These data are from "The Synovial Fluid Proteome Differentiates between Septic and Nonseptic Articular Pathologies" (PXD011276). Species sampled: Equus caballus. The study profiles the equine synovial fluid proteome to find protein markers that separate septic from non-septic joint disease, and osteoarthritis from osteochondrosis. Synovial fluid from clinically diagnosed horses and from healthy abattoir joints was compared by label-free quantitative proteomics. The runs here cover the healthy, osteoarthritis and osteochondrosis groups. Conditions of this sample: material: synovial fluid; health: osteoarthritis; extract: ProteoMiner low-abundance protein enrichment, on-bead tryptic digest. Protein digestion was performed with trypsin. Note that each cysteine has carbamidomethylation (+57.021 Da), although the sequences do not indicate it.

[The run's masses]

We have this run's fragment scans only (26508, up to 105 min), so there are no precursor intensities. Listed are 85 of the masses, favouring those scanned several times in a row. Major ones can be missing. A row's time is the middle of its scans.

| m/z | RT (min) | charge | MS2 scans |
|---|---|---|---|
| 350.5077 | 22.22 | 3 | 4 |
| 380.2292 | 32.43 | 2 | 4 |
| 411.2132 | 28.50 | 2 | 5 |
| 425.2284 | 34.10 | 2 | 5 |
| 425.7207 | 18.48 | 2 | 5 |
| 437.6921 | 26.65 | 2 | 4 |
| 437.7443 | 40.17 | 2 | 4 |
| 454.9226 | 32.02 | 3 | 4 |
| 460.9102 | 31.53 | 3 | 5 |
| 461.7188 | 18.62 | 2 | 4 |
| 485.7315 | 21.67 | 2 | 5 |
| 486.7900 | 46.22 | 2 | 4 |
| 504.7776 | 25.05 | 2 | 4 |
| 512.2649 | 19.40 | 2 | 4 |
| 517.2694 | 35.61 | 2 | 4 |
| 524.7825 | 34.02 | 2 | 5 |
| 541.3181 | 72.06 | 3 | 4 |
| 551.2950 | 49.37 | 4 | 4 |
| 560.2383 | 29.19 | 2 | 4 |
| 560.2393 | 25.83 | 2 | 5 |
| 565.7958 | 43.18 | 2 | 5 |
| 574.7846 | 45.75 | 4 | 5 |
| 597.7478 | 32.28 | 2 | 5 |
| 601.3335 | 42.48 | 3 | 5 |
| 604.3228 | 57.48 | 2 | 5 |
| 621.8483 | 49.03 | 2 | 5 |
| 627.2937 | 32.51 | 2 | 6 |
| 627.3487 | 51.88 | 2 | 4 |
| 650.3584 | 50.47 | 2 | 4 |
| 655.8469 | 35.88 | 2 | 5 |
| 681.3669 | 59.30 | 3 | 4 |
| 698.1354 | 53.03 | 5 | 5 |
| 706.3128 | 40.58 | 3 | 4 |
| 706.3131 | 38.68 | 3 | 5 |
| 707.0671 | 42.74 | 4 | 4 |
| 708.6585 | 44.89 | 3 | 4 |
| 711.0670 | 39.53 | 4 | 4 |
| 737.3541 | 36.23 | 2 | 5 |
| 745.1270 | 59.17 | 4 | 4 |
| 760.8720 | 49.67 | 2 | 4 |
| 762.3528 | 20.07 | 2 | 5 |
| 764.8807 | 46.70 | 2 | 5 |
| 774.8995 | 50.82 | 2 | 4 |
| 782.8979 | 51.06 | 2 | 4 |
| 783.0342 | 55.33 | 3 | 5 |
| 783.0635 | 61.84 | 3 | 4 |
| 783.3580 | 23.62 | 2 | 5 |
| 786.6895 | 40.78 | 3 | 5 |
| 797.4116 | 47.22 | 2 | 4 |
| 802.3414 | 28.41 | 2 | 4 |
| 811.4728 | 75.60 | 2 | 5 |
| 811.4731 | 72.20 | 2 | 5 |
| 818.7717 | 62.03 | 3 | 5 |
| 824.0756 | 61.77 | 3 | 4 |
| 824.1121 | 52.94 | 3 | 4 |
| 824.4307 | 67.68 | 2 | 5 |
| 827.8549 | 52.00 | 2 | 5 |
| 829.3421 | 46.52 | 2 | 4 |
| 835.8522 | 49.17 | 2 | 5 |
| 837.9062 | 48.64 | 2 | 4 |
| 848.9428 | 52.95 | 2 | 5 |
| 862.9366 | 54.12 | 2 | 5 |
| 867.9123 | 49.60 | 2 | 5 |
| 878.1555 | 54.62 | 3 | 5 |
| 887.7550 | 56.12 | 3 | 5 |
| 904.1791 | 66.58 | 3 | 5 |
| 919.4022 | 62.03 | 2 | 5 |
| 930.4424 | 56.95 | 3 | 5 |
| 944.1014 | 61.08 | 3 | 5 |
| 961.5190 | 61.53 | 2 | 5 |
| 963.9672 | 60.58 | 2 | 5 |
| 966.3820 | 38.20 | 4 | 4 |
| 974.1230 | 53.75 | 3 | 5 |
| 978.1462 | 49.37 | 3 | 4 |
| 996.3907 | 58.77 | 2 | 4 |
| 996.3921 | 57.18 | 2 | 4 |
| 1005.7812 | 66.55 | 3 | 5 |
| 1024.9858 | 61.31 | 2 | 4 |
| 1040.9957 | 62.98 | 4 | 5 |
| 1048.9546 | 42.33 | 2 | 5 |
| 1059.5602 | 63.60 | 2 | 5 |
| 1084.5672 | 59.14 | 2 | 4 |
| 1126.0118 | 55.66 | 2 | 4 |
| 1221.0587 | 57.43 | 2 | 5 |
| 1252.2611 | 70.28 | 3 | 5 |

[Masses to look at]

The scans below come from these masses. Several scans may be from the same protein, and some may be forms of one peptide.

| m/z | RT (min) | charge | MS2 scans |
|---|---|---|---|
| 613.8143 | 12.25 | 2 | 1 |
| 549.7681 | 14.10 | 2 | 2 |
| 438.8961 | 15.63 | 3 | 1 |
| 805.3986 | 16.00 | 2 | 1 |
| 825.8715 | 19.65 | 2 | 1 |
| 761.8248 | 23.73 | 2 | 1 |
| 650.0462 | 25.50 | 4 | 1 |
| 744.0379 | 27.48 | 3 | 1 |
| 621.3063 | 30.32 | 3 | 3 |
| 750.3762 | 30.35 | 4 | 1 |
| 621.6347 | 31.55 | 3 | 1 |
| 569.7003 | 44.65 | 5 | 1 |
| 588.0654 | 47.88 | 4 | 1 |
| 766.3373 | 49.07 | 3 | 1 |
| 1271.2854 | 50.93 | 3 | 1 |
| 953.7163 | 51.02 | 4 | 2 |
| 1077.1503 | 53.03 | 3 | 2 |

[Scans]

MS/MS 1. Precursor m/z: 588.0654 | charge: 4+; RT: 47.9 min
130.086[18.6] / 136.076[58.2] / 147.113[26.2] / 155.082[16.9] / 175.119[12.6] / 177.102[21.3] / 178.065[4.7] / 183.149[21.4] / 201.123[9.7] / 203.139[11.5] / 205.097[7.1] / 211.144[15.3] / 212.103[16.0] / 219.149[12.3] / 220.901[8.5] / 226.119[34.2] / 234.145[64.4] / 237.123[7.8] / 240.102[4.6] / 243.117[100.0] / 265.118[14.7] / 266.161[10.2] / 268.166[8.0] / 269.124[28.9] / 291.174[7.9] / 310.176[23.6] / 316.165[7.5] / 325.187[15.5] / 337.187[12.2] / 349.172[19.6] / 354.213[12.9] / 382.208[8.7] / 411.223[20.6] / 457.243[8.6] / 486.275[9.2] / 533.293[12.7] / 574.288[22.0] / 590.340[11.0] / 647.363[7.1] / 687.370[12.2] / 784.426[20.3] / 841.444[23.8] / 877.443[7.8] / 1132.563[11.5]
Peak labels: 147.11 y1 +K, 310.18 y2 +Y, 411.22 y3 +T, 574.29 y4 +Y, 687.37 y5 +L, 784.43 y6 +P, 841.44 y7 +G, 1132.56 y10 +SGF, 266.16 b2 +HK, 590.34 b5 +PQV, 486.28 b9++, 130.09 y1-NH3, 268.17 internal-GPL, 269.12 internal-PNG, 325.19 internal-PQV, 354.21 internal-KPQ, 382.21 internal-PNGI, 136.08 immonium Y
Sequence: HKPQVPNGIFVSGFGPLYTYK [confident, 99%]

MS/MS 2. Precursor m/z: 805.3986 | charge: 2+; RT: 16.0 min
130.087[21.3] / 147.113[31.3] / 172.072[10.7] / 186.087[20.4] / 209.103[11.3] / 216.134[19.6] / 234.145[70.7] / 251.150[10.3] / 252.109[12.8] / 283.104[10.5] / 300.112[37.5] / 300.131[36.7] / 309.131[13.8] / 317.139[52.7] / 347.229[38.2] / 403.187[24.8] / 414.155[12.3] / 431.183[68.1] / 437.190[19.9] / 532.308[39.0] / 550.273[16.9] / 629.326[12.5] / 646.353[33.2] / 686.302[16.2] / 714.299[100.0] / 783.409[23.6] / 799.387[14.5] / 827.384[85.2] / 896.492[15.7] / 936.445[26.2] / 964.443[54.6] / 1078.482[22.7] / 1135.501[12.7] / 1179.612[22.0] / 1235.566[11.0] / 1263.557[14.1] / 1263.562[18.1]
Peak labels: 147.11 y1 +K, 234.15 y2 +S, 347.23 y3 +I, 532.31 y5 +GQ, 646.35 y6 +N, 783.41 y7 +H, 896.49 y8 +L, 1179.61 y11 +PGE, 317.14 b2 +CR, 431.18 b3 +N, 714.30 b6 +PGE, 827.38 b7 +L, 964.44 b8 +H, 1078.48 b9 +N, 1135.50 b10 +G, 1263.56 b11 +Q, 130.09 y1-NH3, 216.13 y2-H2O, 629.33 y6-NH3, 300.11 b2-NH3, 414.16 b3-NH3, 403.19 a3, 686.30 a6, 799.39 a7, 936.45 a8, 1235.57 a11, 172.07 internal-NG, 186.09 internal-GQ, 251.15 internal-LH, 252.11 internal-HN, 300.13 internal-NGQ, 309.13 internal-HNG, 437.19 internal-HNGQ
Sequence: CRNPGELHNGQISK [confident, 99%]

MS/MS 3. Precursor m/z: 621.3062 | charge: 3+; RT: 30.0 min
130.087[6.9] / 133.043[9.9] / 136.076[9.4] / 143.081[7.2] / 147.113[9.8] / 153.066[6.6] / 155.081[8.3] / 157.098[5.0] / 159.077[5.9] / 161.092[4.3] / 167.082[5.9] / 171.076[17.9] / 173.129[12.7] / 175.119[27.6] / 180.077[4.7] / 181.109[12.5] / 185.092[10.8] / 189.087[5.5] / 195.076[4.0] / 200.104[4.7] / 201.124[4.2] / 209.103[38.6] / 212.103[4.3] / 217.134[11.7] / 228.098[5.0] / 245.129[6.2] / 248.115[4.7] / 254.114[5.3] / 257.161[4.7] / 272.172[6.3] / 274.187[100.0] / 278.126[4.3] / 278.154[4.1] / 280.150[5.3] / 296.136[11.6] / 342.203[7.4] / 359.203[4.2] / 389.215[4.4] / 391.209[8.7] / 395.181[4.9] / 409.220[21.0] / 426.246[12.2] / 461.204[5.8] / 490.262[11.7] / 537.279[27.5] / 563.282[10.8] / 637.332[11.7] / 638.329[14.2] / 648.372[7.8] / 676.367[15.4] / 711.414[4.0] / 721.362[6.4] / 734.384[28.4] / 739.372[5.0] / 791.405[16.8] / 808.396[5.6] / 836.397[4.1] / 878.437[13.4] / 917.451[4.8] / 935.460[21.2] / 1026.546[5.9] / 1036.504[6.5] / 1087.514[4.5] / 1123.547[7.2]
Peak labels: 175.12 y1 +R, 274.19 y2 +V, 389.22 y3 +D, 490.26 y4 +T, 637.33 y5 +F, 734.38 y6 +P, 791.41 y7 +G, 878.44 y8 +S, 935.46 y9 +G, 1036.50 y10 +T, 1123.55 y11 +S, 209.10 b2 +HA, 296.14 b3 +S, 409.22 b4 +L, 537.28 b5 +Q, 638.33 b6 +T, 739.37 b7 +T, 257.16 y2-NH3, 917.45 y9-H2O, 278.13 b3-H2O, 391.21 b4-H2O, 721.36 b7-H2O, 808.40 b8-H2O, 181.11 a2, 155.08 internal-GP, 159.08 internal-AS, 161.09 internal-TS-CO, 171.08 internal-TS-H2O, 173.13 internal-SL-CO, 189.09 internal-TS, 201.12 internal-SL, 217.13 internal-PF-CO, 245.13 internal-PF, 461.20 internal-PFTD
Sequence: HASLQTTSTGSGPFTDVR [confident, 99%]

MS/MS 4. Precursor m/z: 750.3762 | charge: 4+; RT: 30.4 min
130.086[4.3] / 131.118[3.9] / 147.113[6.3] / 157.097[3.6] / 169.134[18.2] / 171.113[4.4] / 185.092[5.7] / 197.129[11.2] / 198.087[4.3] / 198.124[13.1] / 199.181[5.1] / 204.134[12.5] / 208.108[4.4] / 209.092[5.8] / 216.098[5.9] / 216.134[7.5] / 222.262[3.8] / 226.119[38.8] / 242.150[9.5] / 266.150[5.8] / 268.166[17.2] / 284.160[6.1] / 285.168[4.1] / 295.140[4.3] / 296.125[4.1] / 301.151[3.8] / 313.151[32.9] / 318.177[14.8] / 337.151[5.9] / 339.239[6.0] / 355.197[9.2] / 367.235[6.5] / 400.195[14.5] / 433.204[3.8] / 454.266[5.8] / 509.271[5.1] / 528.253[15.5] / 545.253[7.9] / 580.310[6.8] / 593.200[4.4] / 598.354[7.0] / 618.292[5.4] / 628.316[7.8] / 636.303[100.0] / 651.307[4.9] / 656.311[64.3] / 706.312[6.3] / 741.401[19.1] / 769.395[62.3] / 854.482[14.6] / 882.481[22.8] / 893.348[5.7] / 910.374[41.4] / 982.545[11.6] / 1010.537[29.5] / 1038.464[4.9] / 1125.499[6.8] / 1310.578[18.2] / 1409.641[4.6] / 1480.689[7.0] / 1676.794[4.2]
Peak labels: 147.11 y1 +K, 204.13 y2 +G, 318.18 y3 +N, 433.20 y4 +D, 910.37 y8, 1038.46 y9 +K, 1125.50 y10 +S, 1310.58 y12 +GQ, 1409.64 y13 +V, 1480.69 y14 +A, 1676.79 y16 +PV, 285.17 b2 +RQ, 400.20 b3 +D, 528.25 b4 +Q, 656.31 b5 +Q, 769.40 b6 +I, 882.48 b7 +I, 1010.54 b8 +Q, 130.09 y1-NH3, 301.15 y3-NH3, 893.35 y8-NH3, 628.32 a5, 741.40 a6, 854.48 a7, 982.55 a8, 157.10 internal-VG, 169.13 internal-PV-CO, 171.11 internal-VA, 185.09 internal-SP, 197.13 internal-PV, 198.09 internal-QS-H2O, 198.12 internal-QP-CO, 216.10 internal-QS, 216.13 internal-SK, 226.12 internal-QP, 242.15 internal-QI, 266.15 internal-SPV-H2O, 268.17 internal-PVA, 284.16 internal-SPV, 295.14 internal-PQS-H2O, 313.15 internal-PQS, 355.20 internal-SPVA, 367.24 internal-PVAV, 509.27 internal-PQSPV, 580.31 internal-PQSPVA, 593.20 internal-PGCYD
Sequence: RQDQQIIQPQSPVAVGQSKPGCYDNGK [confident, 99%]

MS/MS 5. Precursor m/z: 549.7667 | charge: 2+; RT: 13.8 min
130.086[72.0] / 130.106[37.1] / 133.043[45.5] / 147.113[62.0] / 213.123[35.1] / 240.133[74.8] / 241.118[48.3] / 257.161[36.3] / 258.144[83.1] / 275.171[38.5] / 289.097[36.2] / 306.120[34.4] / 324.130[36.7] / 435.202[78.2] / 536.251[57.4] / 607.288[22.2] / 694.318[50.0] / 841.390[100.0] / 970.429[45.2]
Peak labels: 147.11 y1 +K, 275.17 y2 +Q, 435.20 y3 +C, 536.25 y4 +T, 607.29 y5 +A, 694.32 y6 +S, 841.39 y7 +F, 970.43 y8 +E, 258.14 b2 +KE, 130.09 y1-NH3, 257.16 y2-H2O, 240.13 b2-H2O, 241.12 b2-NH3, 289.10 internal-CQ, 133.04 immonium C(cam)
Sequence: KEFSATCQK [confident, 99%]

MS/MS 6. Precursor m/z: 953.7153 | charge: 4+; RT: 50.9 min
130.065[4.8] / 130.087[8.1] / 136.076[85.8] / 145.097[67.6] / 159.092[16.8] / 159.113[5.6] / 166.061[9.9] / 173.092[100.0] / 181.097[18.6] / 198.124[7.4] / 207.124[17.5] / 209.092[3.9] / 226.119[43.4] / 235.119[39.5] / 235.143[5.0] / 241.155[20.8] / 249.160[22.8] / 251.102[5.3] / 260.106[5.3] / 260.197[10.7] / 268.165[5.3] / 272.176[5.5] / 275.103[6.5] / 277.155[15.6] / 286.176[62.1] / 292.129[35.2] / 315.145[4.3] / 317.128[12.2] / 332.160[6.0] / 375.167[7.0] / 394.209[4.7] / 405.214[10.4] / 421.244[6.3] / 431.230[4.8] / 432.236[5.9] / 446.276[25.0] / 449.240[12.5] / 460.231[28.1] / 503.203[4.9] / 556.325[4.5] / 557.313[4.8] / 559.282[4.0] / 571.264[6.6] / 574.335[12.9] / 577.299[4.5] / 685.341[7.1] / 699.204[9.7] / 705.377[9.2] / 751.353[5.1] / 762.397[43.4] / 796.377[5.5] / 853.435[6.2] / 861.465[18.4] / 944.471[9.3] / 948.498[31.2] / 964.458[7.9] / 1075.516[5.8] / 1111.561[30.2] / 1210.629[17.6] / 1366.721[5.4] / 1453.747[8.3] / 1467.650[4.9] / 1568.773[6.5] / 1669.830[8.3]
Peak labels: 260.20 y2 +LK, 446.28 y3 +W, 574.34 y4 +Q, 705.38 y5 +M, 762.40 y6 +G, 861.47 y7 +V, 948.50 y8 +S, 1111.56 y9 +Y, 1210.63 y10 +V, 1366.72 y12 +GV, 1453.75 y13 +S, 1568.77 y14 +D, 1669.83 y15 +T, 173.09 b2 +TA, 286.18 b3 +I, 449.24 b4 +Y, 577.30 b5 +Q, 130.09 y1-NH3, 556.33 y4-H2O, 557.31 y4-NH3, 268.17 b3-H2O, 559.28 b5-H2O, 145.10 a2, 421.24 a4, 198.12 internal-QP-CO, 207.12 internal-PH-CO, 226.12 internal-QP, 235.12 internal-PH, 249.16 internal-IY-CO, 251.10 internal-YS, 260.11 internal-CV, 277.16 internal-IY, 292.13 internal-YQ, 315.15 internal-QW, 317.13 internal-GMQ, 332.16 internal-APY, 375.17 internal-SVGM, 394.21 internal-PQPA, 405.21 internal-IYQ, 460.23 internal-PQPH, 685.34 internal-PQPHPQ, 136.08 immonium Y, 159.09 immonium W
Sequence: TAIYQPQPHPQPAPYGHCVTDSGVVYSVGMQWLK [confident, 99%]

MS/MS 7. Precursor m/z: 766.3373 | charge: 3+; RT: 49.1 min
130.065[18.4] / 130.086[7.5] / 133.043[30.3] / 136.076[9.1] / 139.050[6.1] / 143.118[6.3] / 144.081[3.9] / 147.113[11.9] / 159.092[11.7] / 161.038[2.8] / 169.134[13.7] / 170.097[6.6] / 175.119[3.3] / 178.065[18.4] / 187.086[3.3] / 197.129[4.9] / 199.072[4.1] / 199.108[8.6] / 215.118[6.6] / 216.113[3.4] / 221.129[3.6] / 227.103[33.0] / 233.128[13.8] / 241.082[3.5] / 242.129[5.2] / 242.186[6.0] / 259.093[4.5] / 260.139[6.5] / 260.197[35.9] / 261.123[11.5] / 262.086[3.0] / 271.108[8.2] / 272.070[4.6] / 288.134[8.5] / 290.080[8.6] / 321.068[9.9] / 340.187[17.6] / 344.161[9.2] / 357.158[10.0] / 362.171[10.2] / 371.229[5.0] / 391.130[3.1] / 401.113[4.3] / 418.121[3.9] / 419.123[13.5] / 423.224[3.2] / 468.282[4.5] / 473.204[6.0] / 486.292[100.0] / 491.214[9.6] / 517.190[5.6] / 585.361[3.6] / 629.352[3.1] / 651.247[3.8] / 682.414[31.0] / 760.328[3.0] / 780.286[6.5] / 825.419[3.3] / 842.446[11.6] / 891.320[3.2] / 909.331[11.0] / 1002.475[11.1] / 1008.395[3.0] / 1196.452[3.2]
Peak labels: 147.11 y1 +K, 260.20 y2 +L, 486.29 y4 +PE, 585.36 y5 +V, 682.41 y6 +P, 842.45 y7 +C, 1002.48 y8 +C, 760.33 y12++, 288.13 b2 +WT, 1196.45 b9, 130.09 y1-NH3, 242.19 y2-H2O, 371.23 y3-H2O, 468.28 y4-H2O, 825.42 y7-NH3, 260.14 a2, 169.13 internal-PV-CO, 197.13 internal-PV, 199.11 internal-TP, 227.10 internal-PE, 233.13 internal-PY-CO, 241.08 internal-EE-H2O, 259.09 internal-EE, 261.12 internal-PY, 262.09 internal-EC-CO, 272.07 internal-EC-H2O, 290.08 internal-EC, 321.07 internal-CC, 340.19 internal-PEL, 344.16 internal-TPY-H2O, 357.16 internal-CPV, 362.17 internal-TPY, 391.13 internal-TEC, 401.11 internal-ECE-H2O, 418.12 internal-CCP, 419.12 internal-ECE, 423.22 internal-PVPE, 491.21 internal-PYTE, 517.19 internal-VCCP, 651.25 internal-PYTEC, 780.29 internal-PYTECE, 133.04 immonium C(cam), 136.08 immonium Y, 159.09 immonium W
Sequence: WTPYTECEEVCCPVPELK [confident, 99%]

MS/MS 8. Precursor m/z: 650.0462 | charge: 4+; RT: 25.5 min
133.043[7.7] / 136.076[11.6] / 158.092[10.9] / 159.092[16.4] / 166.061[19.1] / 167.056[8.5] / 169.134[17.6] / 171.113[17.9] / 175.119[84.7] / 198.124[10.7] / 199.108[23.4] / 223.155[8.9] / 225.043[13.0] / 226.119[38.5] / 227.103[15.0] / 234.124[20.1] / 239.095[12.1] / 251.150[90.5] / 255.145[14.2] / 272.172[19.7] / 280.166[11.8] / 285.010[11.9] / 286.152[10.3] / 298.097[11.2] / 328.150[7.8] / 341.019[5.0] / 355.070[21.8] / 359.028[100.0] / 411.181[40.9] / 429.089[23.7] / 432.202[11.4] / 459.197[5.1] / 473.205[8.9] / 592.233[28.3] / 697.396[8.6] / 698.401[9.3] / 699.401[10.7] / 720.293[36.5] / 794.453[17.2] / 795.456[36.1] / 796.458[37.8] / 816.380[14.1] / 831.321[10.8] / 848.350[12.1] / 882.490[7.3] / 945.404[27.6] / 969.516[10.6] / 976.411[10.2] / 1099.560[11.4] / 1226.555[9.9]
Peak labels: 175.12 y1 +R, 272.17 y2 +P, 432.20 y3 +C, 592.23 y4 +C, 720.29 y5 +Q, 848.35 y6 +Q, 945.40 y7 +P, 473.21 y7++, 251.15 b2 +LH, 411.18 b3 +C, 1226.56 b10, 158.09 y1-NH3, 255.15 y2-NH3, 831.32 y6-NH3, 223.16 a2, 198.12 internal-PQ-CO, 199.11 internal-EP-CO, 226.12 internal-PQ, 227.10 internal-EP, 298.10 internal-HC, 328.15 internal-TEP, 133.04 immonium C(cam)
Sequence: LHCPPVHCPQPVTEPQQCCPR [confident, 99%]

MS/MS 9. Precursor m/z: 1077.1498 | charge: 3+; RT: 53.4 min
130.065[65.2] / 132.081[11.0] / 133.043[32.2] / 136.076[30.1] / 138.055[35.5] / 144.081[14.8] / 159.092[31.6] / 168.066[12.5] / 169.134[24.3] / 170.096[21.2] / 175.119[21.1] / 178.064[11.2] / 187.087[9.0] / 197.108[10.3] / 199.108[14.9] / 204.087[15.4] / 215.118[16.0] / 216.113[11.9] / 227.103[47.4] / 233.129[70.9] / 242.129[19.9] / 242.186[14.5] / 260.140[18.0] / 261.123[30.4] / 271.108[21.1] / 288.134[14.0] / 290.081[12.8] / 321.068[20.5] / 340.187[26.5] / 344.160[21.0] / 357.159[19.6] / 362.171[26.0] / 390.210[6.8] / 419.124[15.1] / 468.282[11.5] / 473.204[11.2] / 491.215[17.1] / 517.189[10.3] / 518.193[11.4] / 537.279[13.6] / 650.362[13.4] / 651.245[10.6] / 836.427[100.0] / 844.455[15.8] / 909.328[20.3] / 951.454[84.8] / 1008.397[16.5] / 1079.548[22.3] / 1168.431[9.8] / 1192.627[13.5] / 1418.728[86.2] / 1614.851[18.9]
Relative to scan 7, this peptide measures about 932.44 Da heavier. The peaks in common include that scan's b2. Moved by the same mass: that scan's y1 to 1079.55 (y9 here), y2 to 1192.63 (y10 here), y4 to 1418.73 (y12 here), y6 to 1614.85 (y14 here).
Peak labels: 175.12 y1 +R, 390.21 y3 +SQ, 537.28 y4 +F, 650.36 y5 +I, 836.43 y7 +GE, 951.45 y8 +N(+0.98), 1079.55 y9 +K, 1192.63 y10 +L, 1418.73 y12 +PE, 1614.85 y14 +PV, 288.13 b2 +WT, 260.14 a2, 340.19 internal-PEL, 344.16 internal-TPY-H2O, 357.16 internal-CPV, 362.17 internal-TPY, 419.12 internal-ECE, 468.28 internal-PELK, 491.22 internal-PYTE, 517.19 internal-VCCP, 518.19 internal-CEEV, 651.25 internal-PYTEC, 133.04 immonium C(cam), 136.08 immonium Y, 159.09 immonium W
Sequence: WTPYTECEEVCCPVPELKN(+0.98)GEIFSQR [fairly confident, 90%]

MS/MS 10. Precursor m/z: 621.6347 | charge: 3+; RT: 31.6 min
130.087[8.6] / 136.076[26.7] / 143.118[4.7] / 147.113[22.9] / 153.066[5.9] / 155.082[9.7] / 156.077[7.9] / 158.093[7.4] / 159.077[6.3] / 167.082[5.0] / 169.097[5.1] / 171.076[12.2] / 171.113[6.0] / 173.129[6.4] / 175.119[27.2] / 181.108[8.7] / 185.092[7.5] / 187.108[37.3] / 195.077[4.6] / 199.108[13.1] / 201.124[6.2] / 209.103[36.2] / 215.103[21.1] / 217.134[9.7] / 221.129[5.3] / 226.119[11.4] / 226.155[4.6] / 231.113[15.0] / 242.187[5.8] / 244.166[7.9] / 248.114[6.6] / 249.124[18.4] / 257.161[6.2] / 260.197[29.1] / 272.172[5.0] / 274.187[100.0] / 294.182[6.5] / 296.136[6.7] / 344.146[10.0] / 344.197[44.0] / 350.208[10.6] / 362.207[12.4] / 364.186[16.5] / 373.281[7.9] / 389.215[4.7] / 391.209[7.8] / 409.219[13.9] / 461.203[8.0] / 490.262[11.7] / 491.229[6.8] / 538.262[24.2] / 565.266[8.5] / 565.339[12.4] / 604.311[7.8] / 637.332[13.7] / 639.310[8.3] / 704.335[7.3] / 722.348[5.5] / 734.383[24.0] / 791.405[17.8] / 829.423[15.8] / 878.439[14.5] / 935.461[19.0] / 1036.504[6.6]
Against scan 3, the neutral mass is about 0.99 Da heavier. The peaks in common include scan 3's y3, y4, y5, y6, y7, y8, y9 and y10. Moved by the same mass: that scan's b5 to 538.26, b6 to 639.31.
Peak labels: 175.12 y1 +R, 274.19 y2 +V, 389.22 y3 +D, 490.26 y4 +T, 637.33 y5 +F, 734.38 y6 +P, 791.41 y7 +G, 878.44 y8 +S, 935.46 y9 +G, 1036.50 y10 +T, 209.10 b2 +HA, 296.14 b3 +S, 409.22 b4 +L, 538.26 b5 +Q(+0.98), 639.31 b6 +T, 565.27 b12++, 158.09 y1-NH3, 257.16 y2-NH3, 391.21 b4-H2O, 722.35 b7-H2O, 181.11 a2, 155.08 internal-GP, 159.08 internal-AS, 173.13 internal-SL-CO, 187.11 internal-DV-CO, 201.12 internal-SL, 215.10 internal-DV, 221.13 internal-FT-CO, 231.11 internal-FT-H2O, 249.12 internal-FT, 461.20 internal-PFTD
Sequence: HASLQ(+0.98)TTSTGSGPFTDVR [confident, 99%]

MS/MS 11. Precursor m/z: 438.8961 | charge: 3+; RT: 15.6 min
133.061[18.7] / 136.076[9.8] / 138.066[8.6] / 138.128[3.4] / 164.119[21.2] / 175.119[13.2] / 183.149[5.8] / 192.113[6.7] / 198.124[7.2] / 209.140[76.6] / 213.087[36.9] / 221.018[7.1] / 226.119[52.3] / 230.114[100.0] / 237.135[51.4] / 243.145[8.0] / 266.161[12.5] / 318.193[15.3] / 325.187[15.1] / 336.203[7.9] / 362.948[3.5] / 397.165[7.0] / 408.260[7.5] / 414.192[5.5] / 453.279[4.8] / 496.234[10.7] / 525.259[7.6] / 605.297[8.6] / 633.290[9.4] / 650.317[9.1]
Peak labels: 133.06 y1 +N, 230.11 y2 +P, 237.14 b2 +HV, 336.20 b3 +V, 496.23 b4 +C, 633.29 b5 +H, 213.09 y2-NH3, 318.19 b3-H2O, 209.14 a2, 605.30 a5, 198.12 internal-PQ-CO, 226.12 internal-PQ, 266.16 internal-HK, 325.19 internal-PQV, 397.17 internal-VCH, 453.28 internal-KPQV, 525.26 internal-VCHK
Sequence: HVVCHKPQVPN [confident, 99%]

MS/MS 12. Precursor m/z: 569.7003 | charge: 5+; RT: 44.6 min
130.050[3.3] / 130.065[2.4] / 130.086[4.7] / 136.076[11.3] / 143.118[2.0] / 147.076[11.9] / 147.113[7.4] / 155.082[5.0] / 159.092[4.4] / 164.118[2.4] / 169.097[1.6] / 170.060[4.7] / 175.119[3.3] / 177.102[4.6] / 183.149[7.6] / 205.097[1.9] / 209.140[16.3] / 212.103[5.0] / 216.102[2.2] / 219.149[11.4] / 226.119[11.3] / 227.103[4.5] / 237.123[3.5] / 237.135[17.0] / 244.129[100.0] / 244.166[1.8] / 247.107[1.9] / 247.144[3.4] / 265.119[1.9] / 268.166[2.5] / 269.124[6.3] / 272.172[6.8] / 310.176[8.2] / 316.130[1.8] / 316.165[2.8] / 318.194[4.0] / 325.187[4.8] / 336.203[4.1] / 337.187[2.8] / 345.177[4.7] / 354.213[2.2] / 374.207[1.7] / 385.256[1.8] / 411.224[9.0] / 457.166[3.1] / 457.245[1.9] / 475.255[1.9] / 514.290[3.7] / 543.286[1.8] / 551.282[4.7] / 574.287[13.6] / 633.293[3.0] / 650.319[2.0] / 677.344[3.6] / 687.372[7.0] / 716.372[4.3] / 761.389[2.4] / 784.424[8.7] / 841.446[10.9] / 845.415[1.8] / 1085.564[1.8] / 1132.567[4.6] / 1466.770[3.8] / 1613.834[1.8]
Compared with scan 1, the neutral mass is about 495.23 Da heavier. The peaks in common include that scan's y1, y2, y3, y4, y5, y6, y7 and y10. Moved by the same mass: that scan's b2 to 761.39 (b6 here), b5 to 1085.56 (b9 here).
Peak labels: 147.11 y1 +K, 310.18 y2 +Y, 411.22 y3 +T, 574.29 y4 +Y, 687.37 y5 +L, 784.42 y6 +P, 841.45 y7 +G, 1132.57 y10 +SGF, 237.14 b2 +HV, 336.20 b3 +V, 633.29 b5 +CH, 761.39 b6 +K, 1085.56 b9 +PQV, 543.29 b9++, 677.34 b12++ +PNG, 1466.77 b13 +I, 1613.83 b14 +F, 130.09 y1-NH3, 147.08 y2-NH3++, 318.19 b3-H2O, 209.14 a2, 226.12 internal-VSG-H2O, 244.13 internal-VSG, 268.17 internal-GPL, 269.12 internal-PNG, 325.19 internal-PQV, 354.21 internal-KPQ, 374.21 internal-PLY, 475.26 internal-PLYT, 136.08 immonium Y
Sequence: HVVCHKPQVPNGIFVSGFGPLYTYK [confident, 99%]

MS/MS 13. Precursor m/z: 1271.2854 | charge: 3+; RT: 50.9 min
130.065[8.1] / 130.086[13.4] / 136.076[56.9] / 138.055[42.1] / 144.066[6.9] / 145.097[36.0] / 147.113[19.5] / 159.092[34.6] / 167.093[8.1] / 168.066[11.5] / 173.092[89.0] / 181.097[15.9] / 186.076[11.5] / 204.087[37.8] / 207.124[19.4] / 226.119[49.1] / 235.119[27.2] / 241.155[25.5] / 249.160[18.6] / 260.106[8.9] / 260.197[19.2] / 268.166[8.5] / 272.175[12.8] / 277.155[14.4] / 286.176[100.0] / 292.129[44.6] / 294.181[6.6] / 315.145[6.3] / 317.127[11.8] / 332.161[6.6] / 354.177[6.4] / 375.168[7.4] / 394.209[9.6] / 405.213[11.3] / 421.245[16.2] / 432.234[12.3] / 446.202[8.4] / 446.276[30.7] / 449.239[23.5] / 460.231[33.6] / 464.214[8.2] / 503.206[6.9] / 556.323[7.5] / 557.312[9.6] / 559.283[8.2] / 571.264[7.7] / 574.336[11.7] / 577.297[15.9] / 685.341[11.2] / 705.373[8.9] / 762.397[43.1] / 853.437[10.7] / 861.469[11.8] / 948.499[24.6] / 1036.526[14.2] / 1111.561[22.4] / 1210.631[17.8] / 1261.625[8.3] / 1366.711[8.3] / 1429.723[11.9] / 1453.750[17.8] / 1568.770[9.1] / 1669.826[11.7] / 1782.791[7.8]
Same neutral mass as scan 6, in a different charge state and at about the same time. The peaks in common include scan 6's y7, y8, y9, y10, y12, y13, y14 and y15.
Peak labels: 147.11 y1 +K, 260.20 y2 +L, 446.28 y3 +W, 574.34 y4 +Q, 705.37 y5 +M, 762.40 y6 +G, 861.47 y7 +V, 948.50 y8 +S, 1111.56 y9 +Y, 1210.63 y10 +V, 1366.71 y12 +GV, 1453.75 y13 +S, 1568.77 y14 +D, 1669.83 y15 +T, 173.09 b2 +TA, 286.18 b3 +I, 449.24 b4 +Y, 577.30 b5 +Q, 1036.53 b9, 1261.63 b11 +PQ, 1429.72 b13 +PA, 130.09 y1-NH3, 556.32 y4-H2O, 557.31 y4-NH3, 268.17 b3-H2O, 559.28 b5-H2O, 145.10 a2, 421.25 a4, 207.12 internal-PH-CO, 226.12 internal-QP, 235.12 internal-PH, 249.16 internal-IY-CO, 260.11 internal-CV, 277.16 internal-IY, 292.13 internal-YQ, 315.15 internal-QW, 317.13 internal-GMQ, 332.16 internal-APY, 354.18 internal-QPQ, 375.17 internal-SVGM, 394.21 internal-PQPA, 405.21 internal-IYQ, 460.23 internal-PQPH, 503.21 internal-GMQW, 685.34 internal-PQPHPQ, 136.08 immonium Y, 159.09 immonium W
Sequence: TAIYQPQPHPQPAPYGHCVTDSGVVYSVGMQWLK [confident, 99%]

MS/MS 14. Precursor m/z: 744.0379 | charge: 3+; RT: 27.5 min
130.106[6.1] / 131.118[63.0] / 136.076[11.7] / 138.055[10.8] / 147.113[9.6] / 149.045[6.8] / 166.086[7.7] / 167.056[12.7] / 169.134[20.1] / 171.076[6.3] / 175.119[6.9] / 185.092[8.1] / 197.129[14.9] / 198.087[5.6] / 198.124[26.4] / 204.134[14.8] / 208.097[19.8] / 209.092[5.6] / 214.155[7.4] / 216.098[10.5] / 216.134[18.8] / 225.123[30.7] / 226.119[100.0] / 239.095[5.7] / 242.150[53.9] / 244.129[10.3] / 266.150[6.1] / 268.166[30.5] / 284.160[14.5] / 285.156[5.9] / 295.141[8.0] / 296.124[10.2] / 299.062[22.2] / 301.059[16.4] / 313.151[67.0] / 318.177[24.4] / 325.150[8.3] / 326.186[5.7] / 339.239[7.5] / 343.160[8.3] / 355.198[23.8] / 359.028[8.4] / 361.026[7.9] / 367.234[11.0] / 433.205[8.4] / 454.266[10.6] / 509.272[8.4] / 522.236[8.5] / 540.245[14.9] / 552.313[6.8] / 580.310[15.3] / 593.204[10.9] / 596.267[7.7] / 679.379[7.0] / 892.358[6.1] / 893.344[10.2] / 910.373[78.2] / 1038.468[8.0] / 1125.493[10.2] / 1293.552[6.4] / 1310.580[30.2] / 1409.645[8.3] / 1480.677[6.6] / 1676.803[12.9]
Against scan 4, this peptide measures about 768.38 Da lighter. The peaks in common include that scan's y4, y8, y9, y10, y12, y13, y14 and y16. Moved by the same mass: that scan's b8 to 242.15 (b2 here).
Peak labels: 147.11 y1 +K, 204.13 y2 +G, 318.18 y3 +N, 433.21 y4 +D, 596.27 y5 +Y, 910.37 y8 +PGC, 1038.47 y9 +K, 1125.49 y10 +S, 1310.58 y12 +GQ, 1409.65 y13 +V, 1480.68 y14 +A, 1676.80 y16 +PV, 242.15 b2 +IQ, 892.36 y8-H2O, 893.34 y8-NH3, 1293.55 y12-NH3, 225.12 b2-NH3, 214.16 a2, 266.15 internal-SPV-H2O, 268.17 internal-PVA, 284.16 internal-SPV, 285.16 internal-VGQ, 295.14 internal-PQS-H2O, 313.15 internal-PQS, 355.20 internal-SPVA, 367.23 internal-PVAV, 509.27 internal-PQSPV, 552.31 internal-PVAVGQ, 580.31 internal-PQSPVA, 593.20 internal-PGCYD, 136.08 immonium Y
Sequence: IQPQSPVAVGQSKPGCYDNGK [confident, 99%]

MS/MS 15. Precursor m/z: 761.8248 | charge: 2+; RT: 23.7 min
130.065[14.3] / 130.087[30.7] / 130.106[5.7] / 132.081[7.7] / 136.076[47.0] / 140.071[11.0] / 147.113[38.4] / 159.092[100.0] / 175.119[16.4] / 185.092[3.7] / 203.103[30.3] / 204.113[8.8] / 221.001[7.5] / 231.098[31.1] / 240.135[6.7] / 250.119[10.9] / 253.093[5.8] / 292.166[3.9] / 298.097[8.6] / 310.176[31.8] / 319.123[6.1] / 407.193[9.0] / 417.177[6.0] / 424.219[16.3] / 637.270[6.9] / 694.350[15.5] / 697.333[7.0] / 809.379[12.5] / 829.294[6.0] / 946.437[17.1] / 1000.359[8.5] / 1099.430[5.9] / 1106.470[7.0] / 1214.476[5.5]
Peak labels: 147.11 y1 +K, 310.18 y2 +Y, 424.22 y3 +N, 694.35 y6 +NGV, 809.38 y7 +D, 946.44 y8 +H, 1106.47 y9 +C, 231.10 b2 +TE, 417.18 b3 +W, 829.29 b6 +CHD, 1000.36 b8 +NG, 1099.43 b9 +V, 130.09 y1-NH3, 292.17 y2-H2O, 407.19 y3-NH3, 203.10 a2, 253.09 internal-HD, 298.10 internal-CH, 136.08 immonium Y, 159.09 immonium W
Sequence: TEWCHDNGVNYK [confident, 99%]

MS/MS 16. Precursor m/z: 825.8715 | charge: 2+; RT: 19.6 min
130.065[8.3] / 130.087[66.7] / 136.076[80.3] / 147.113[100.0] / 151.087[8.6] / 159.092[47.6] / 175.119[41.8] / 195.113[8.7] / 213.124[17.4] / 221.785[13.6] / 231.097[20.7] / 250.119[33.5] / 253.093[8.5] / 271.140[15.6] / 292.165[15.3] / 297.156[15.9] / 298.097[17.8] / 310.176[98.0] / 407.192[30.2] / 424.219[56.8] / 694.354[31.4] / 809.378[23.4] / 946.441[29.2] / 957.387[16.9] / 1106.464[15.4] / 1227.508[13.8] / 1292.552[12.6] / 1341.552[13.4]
Relative to scan 15, the neutral mass is about 128.09 Da heavier. Recurring here: scan 15's y1, y2, y3, y6, y7, y8 and y9. Shifted by that mass: that scan's b6 to 957.39 (b7 here), b9 to 1227.51 (b10 here).
Peak labels: 147.11 y1 +K, 310.18 y2 +Y, 424.22 y3 +N, 694.35 y6 +NGV, 809.38 y7 +D, 946.44 y8 +H, 1106.46 y9 +C, 1292.55 y10 +W, 957.39 b7, 1227.51 b10 +NGV, 1341.55 b11 +N, 130.09 y1-NH3, 292.17 y2-H2O, 407.19 y3-NH3, 213.12 b2-NH3, 231.10 internal-TE, 253.09 internal-HD, 271.14 internal-NGV, 298.10 internal-CH, 136.08 immonium Y, 159.09 immonium W
Sequence: KTEWCHDNGVNYK [confident, 99%]

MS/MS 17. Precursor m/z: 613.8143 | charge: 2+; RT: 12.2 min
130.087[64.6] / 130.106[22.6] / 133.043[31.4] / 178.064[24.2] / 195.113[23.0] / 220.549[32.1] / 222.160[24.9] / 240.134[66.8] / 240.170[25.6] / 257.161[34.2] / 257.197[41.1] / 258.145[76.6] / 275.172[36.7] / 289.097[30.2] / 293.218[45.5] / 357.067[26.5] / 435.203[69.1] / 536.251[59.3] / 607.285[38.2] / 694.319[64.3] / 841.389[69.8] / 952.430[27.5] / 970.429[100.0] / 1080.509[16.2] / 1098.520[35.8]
Relative to scan 5, this peptide measures about 128.10 Da heavier. The peaks in common include that scan's y2, y3, y4, y5, y6, y7 and y8.
Peak labels: 275.17 y2 +QK, 435.20 y3 +C, 536.25 y4 +T, 607.29 y5 +A, 694.32 y6 +S, 841.39 y7 +F, 970.43 y8 +E, 1098.52 y9 +K, 257.20 b2 +KK, 1080.51 b9, 130.09 y1-NH3, 257.16 y2-H2O, 258.15 y2-NH3, 240.17 b2-NH3, 289.10 internal-CQ, 133.04 immonium C(cam)
Sequence: KKEFSATCQK [confident, 99%]

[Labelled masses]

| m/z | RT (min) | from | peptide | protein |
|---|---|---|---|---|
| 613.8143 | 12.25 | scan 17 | KKEFSATCQK | C4BPA |
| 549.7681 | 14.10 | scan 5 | KEFSATCQK | C4BPA |
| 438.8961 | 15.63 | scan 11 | HVVCHKPQVPN | C4BPA |
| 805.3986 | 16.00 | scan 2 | CRNPGELHNGQISK | C4BPA |
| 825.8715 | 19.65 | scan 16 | KTEWCHDNGVNYK | a variant or close relative of FN1 |
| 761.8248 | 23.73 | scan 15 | TEWCHDNGVNYK | a variant or close relative of FN1 |
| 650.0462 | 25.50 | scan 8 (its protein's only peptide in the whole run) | LHCPPVHCPQPVTEPQQCCPR | CHRDL2 (rests on one peptide) |
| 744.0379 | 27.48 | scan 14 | IQPQSPVAVGQSKPGCYDNGK | FN1 |
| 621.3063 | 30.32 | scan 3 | HASLQTTSTGSGPFTDVR | FN1 |
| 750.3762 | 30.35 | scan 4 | RQDQQIIQPQSPVAVGQSKPGCYDNGK | FN1 |
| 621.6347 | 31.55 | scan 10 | HASLQ(+0.98)TTSTGSGPFTDVR | FN1 |
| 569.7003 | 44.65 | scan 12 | HVVCHKPQVPNGIFVSGFGPLYTYK | C4BPA |
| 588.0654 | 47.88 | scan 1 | HKPQVPNGIFVSGFGPLYTYK | C4BPA |
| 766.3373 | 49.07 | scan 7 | WTPYTECEEVCCPVPELK | C4BPA |
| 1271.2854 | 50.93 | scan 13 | TAIYQPQPHPQPAPYGHCVTDSGVVYSVGMQWLK | FN1 |
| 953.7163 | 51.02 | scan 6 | TAIYQPQPHPQPAPYGHCVTDSGVVYSVGMQWLK | FN1 |
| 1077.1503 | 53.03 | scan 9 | WTPYTECEEVCCPVPELKN(+0.98)GEIFSQR | C4BPA |

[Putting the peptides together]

- Scans 1, 2, 5, 7, 9, 11, 12 and 17: 8 peptides of Complement component 4 binding protein alpha (C4BPA, A0A3Q2HVB6). These scans cover residues 231-244, 354-378, 474-499 and 522-531 of its 714 residues.
- Scans 3, 4, 6, 10, 13, 14, 15 and 16: 6 peptides of Fibronectin (FN1, Q28377) or of its close relatives.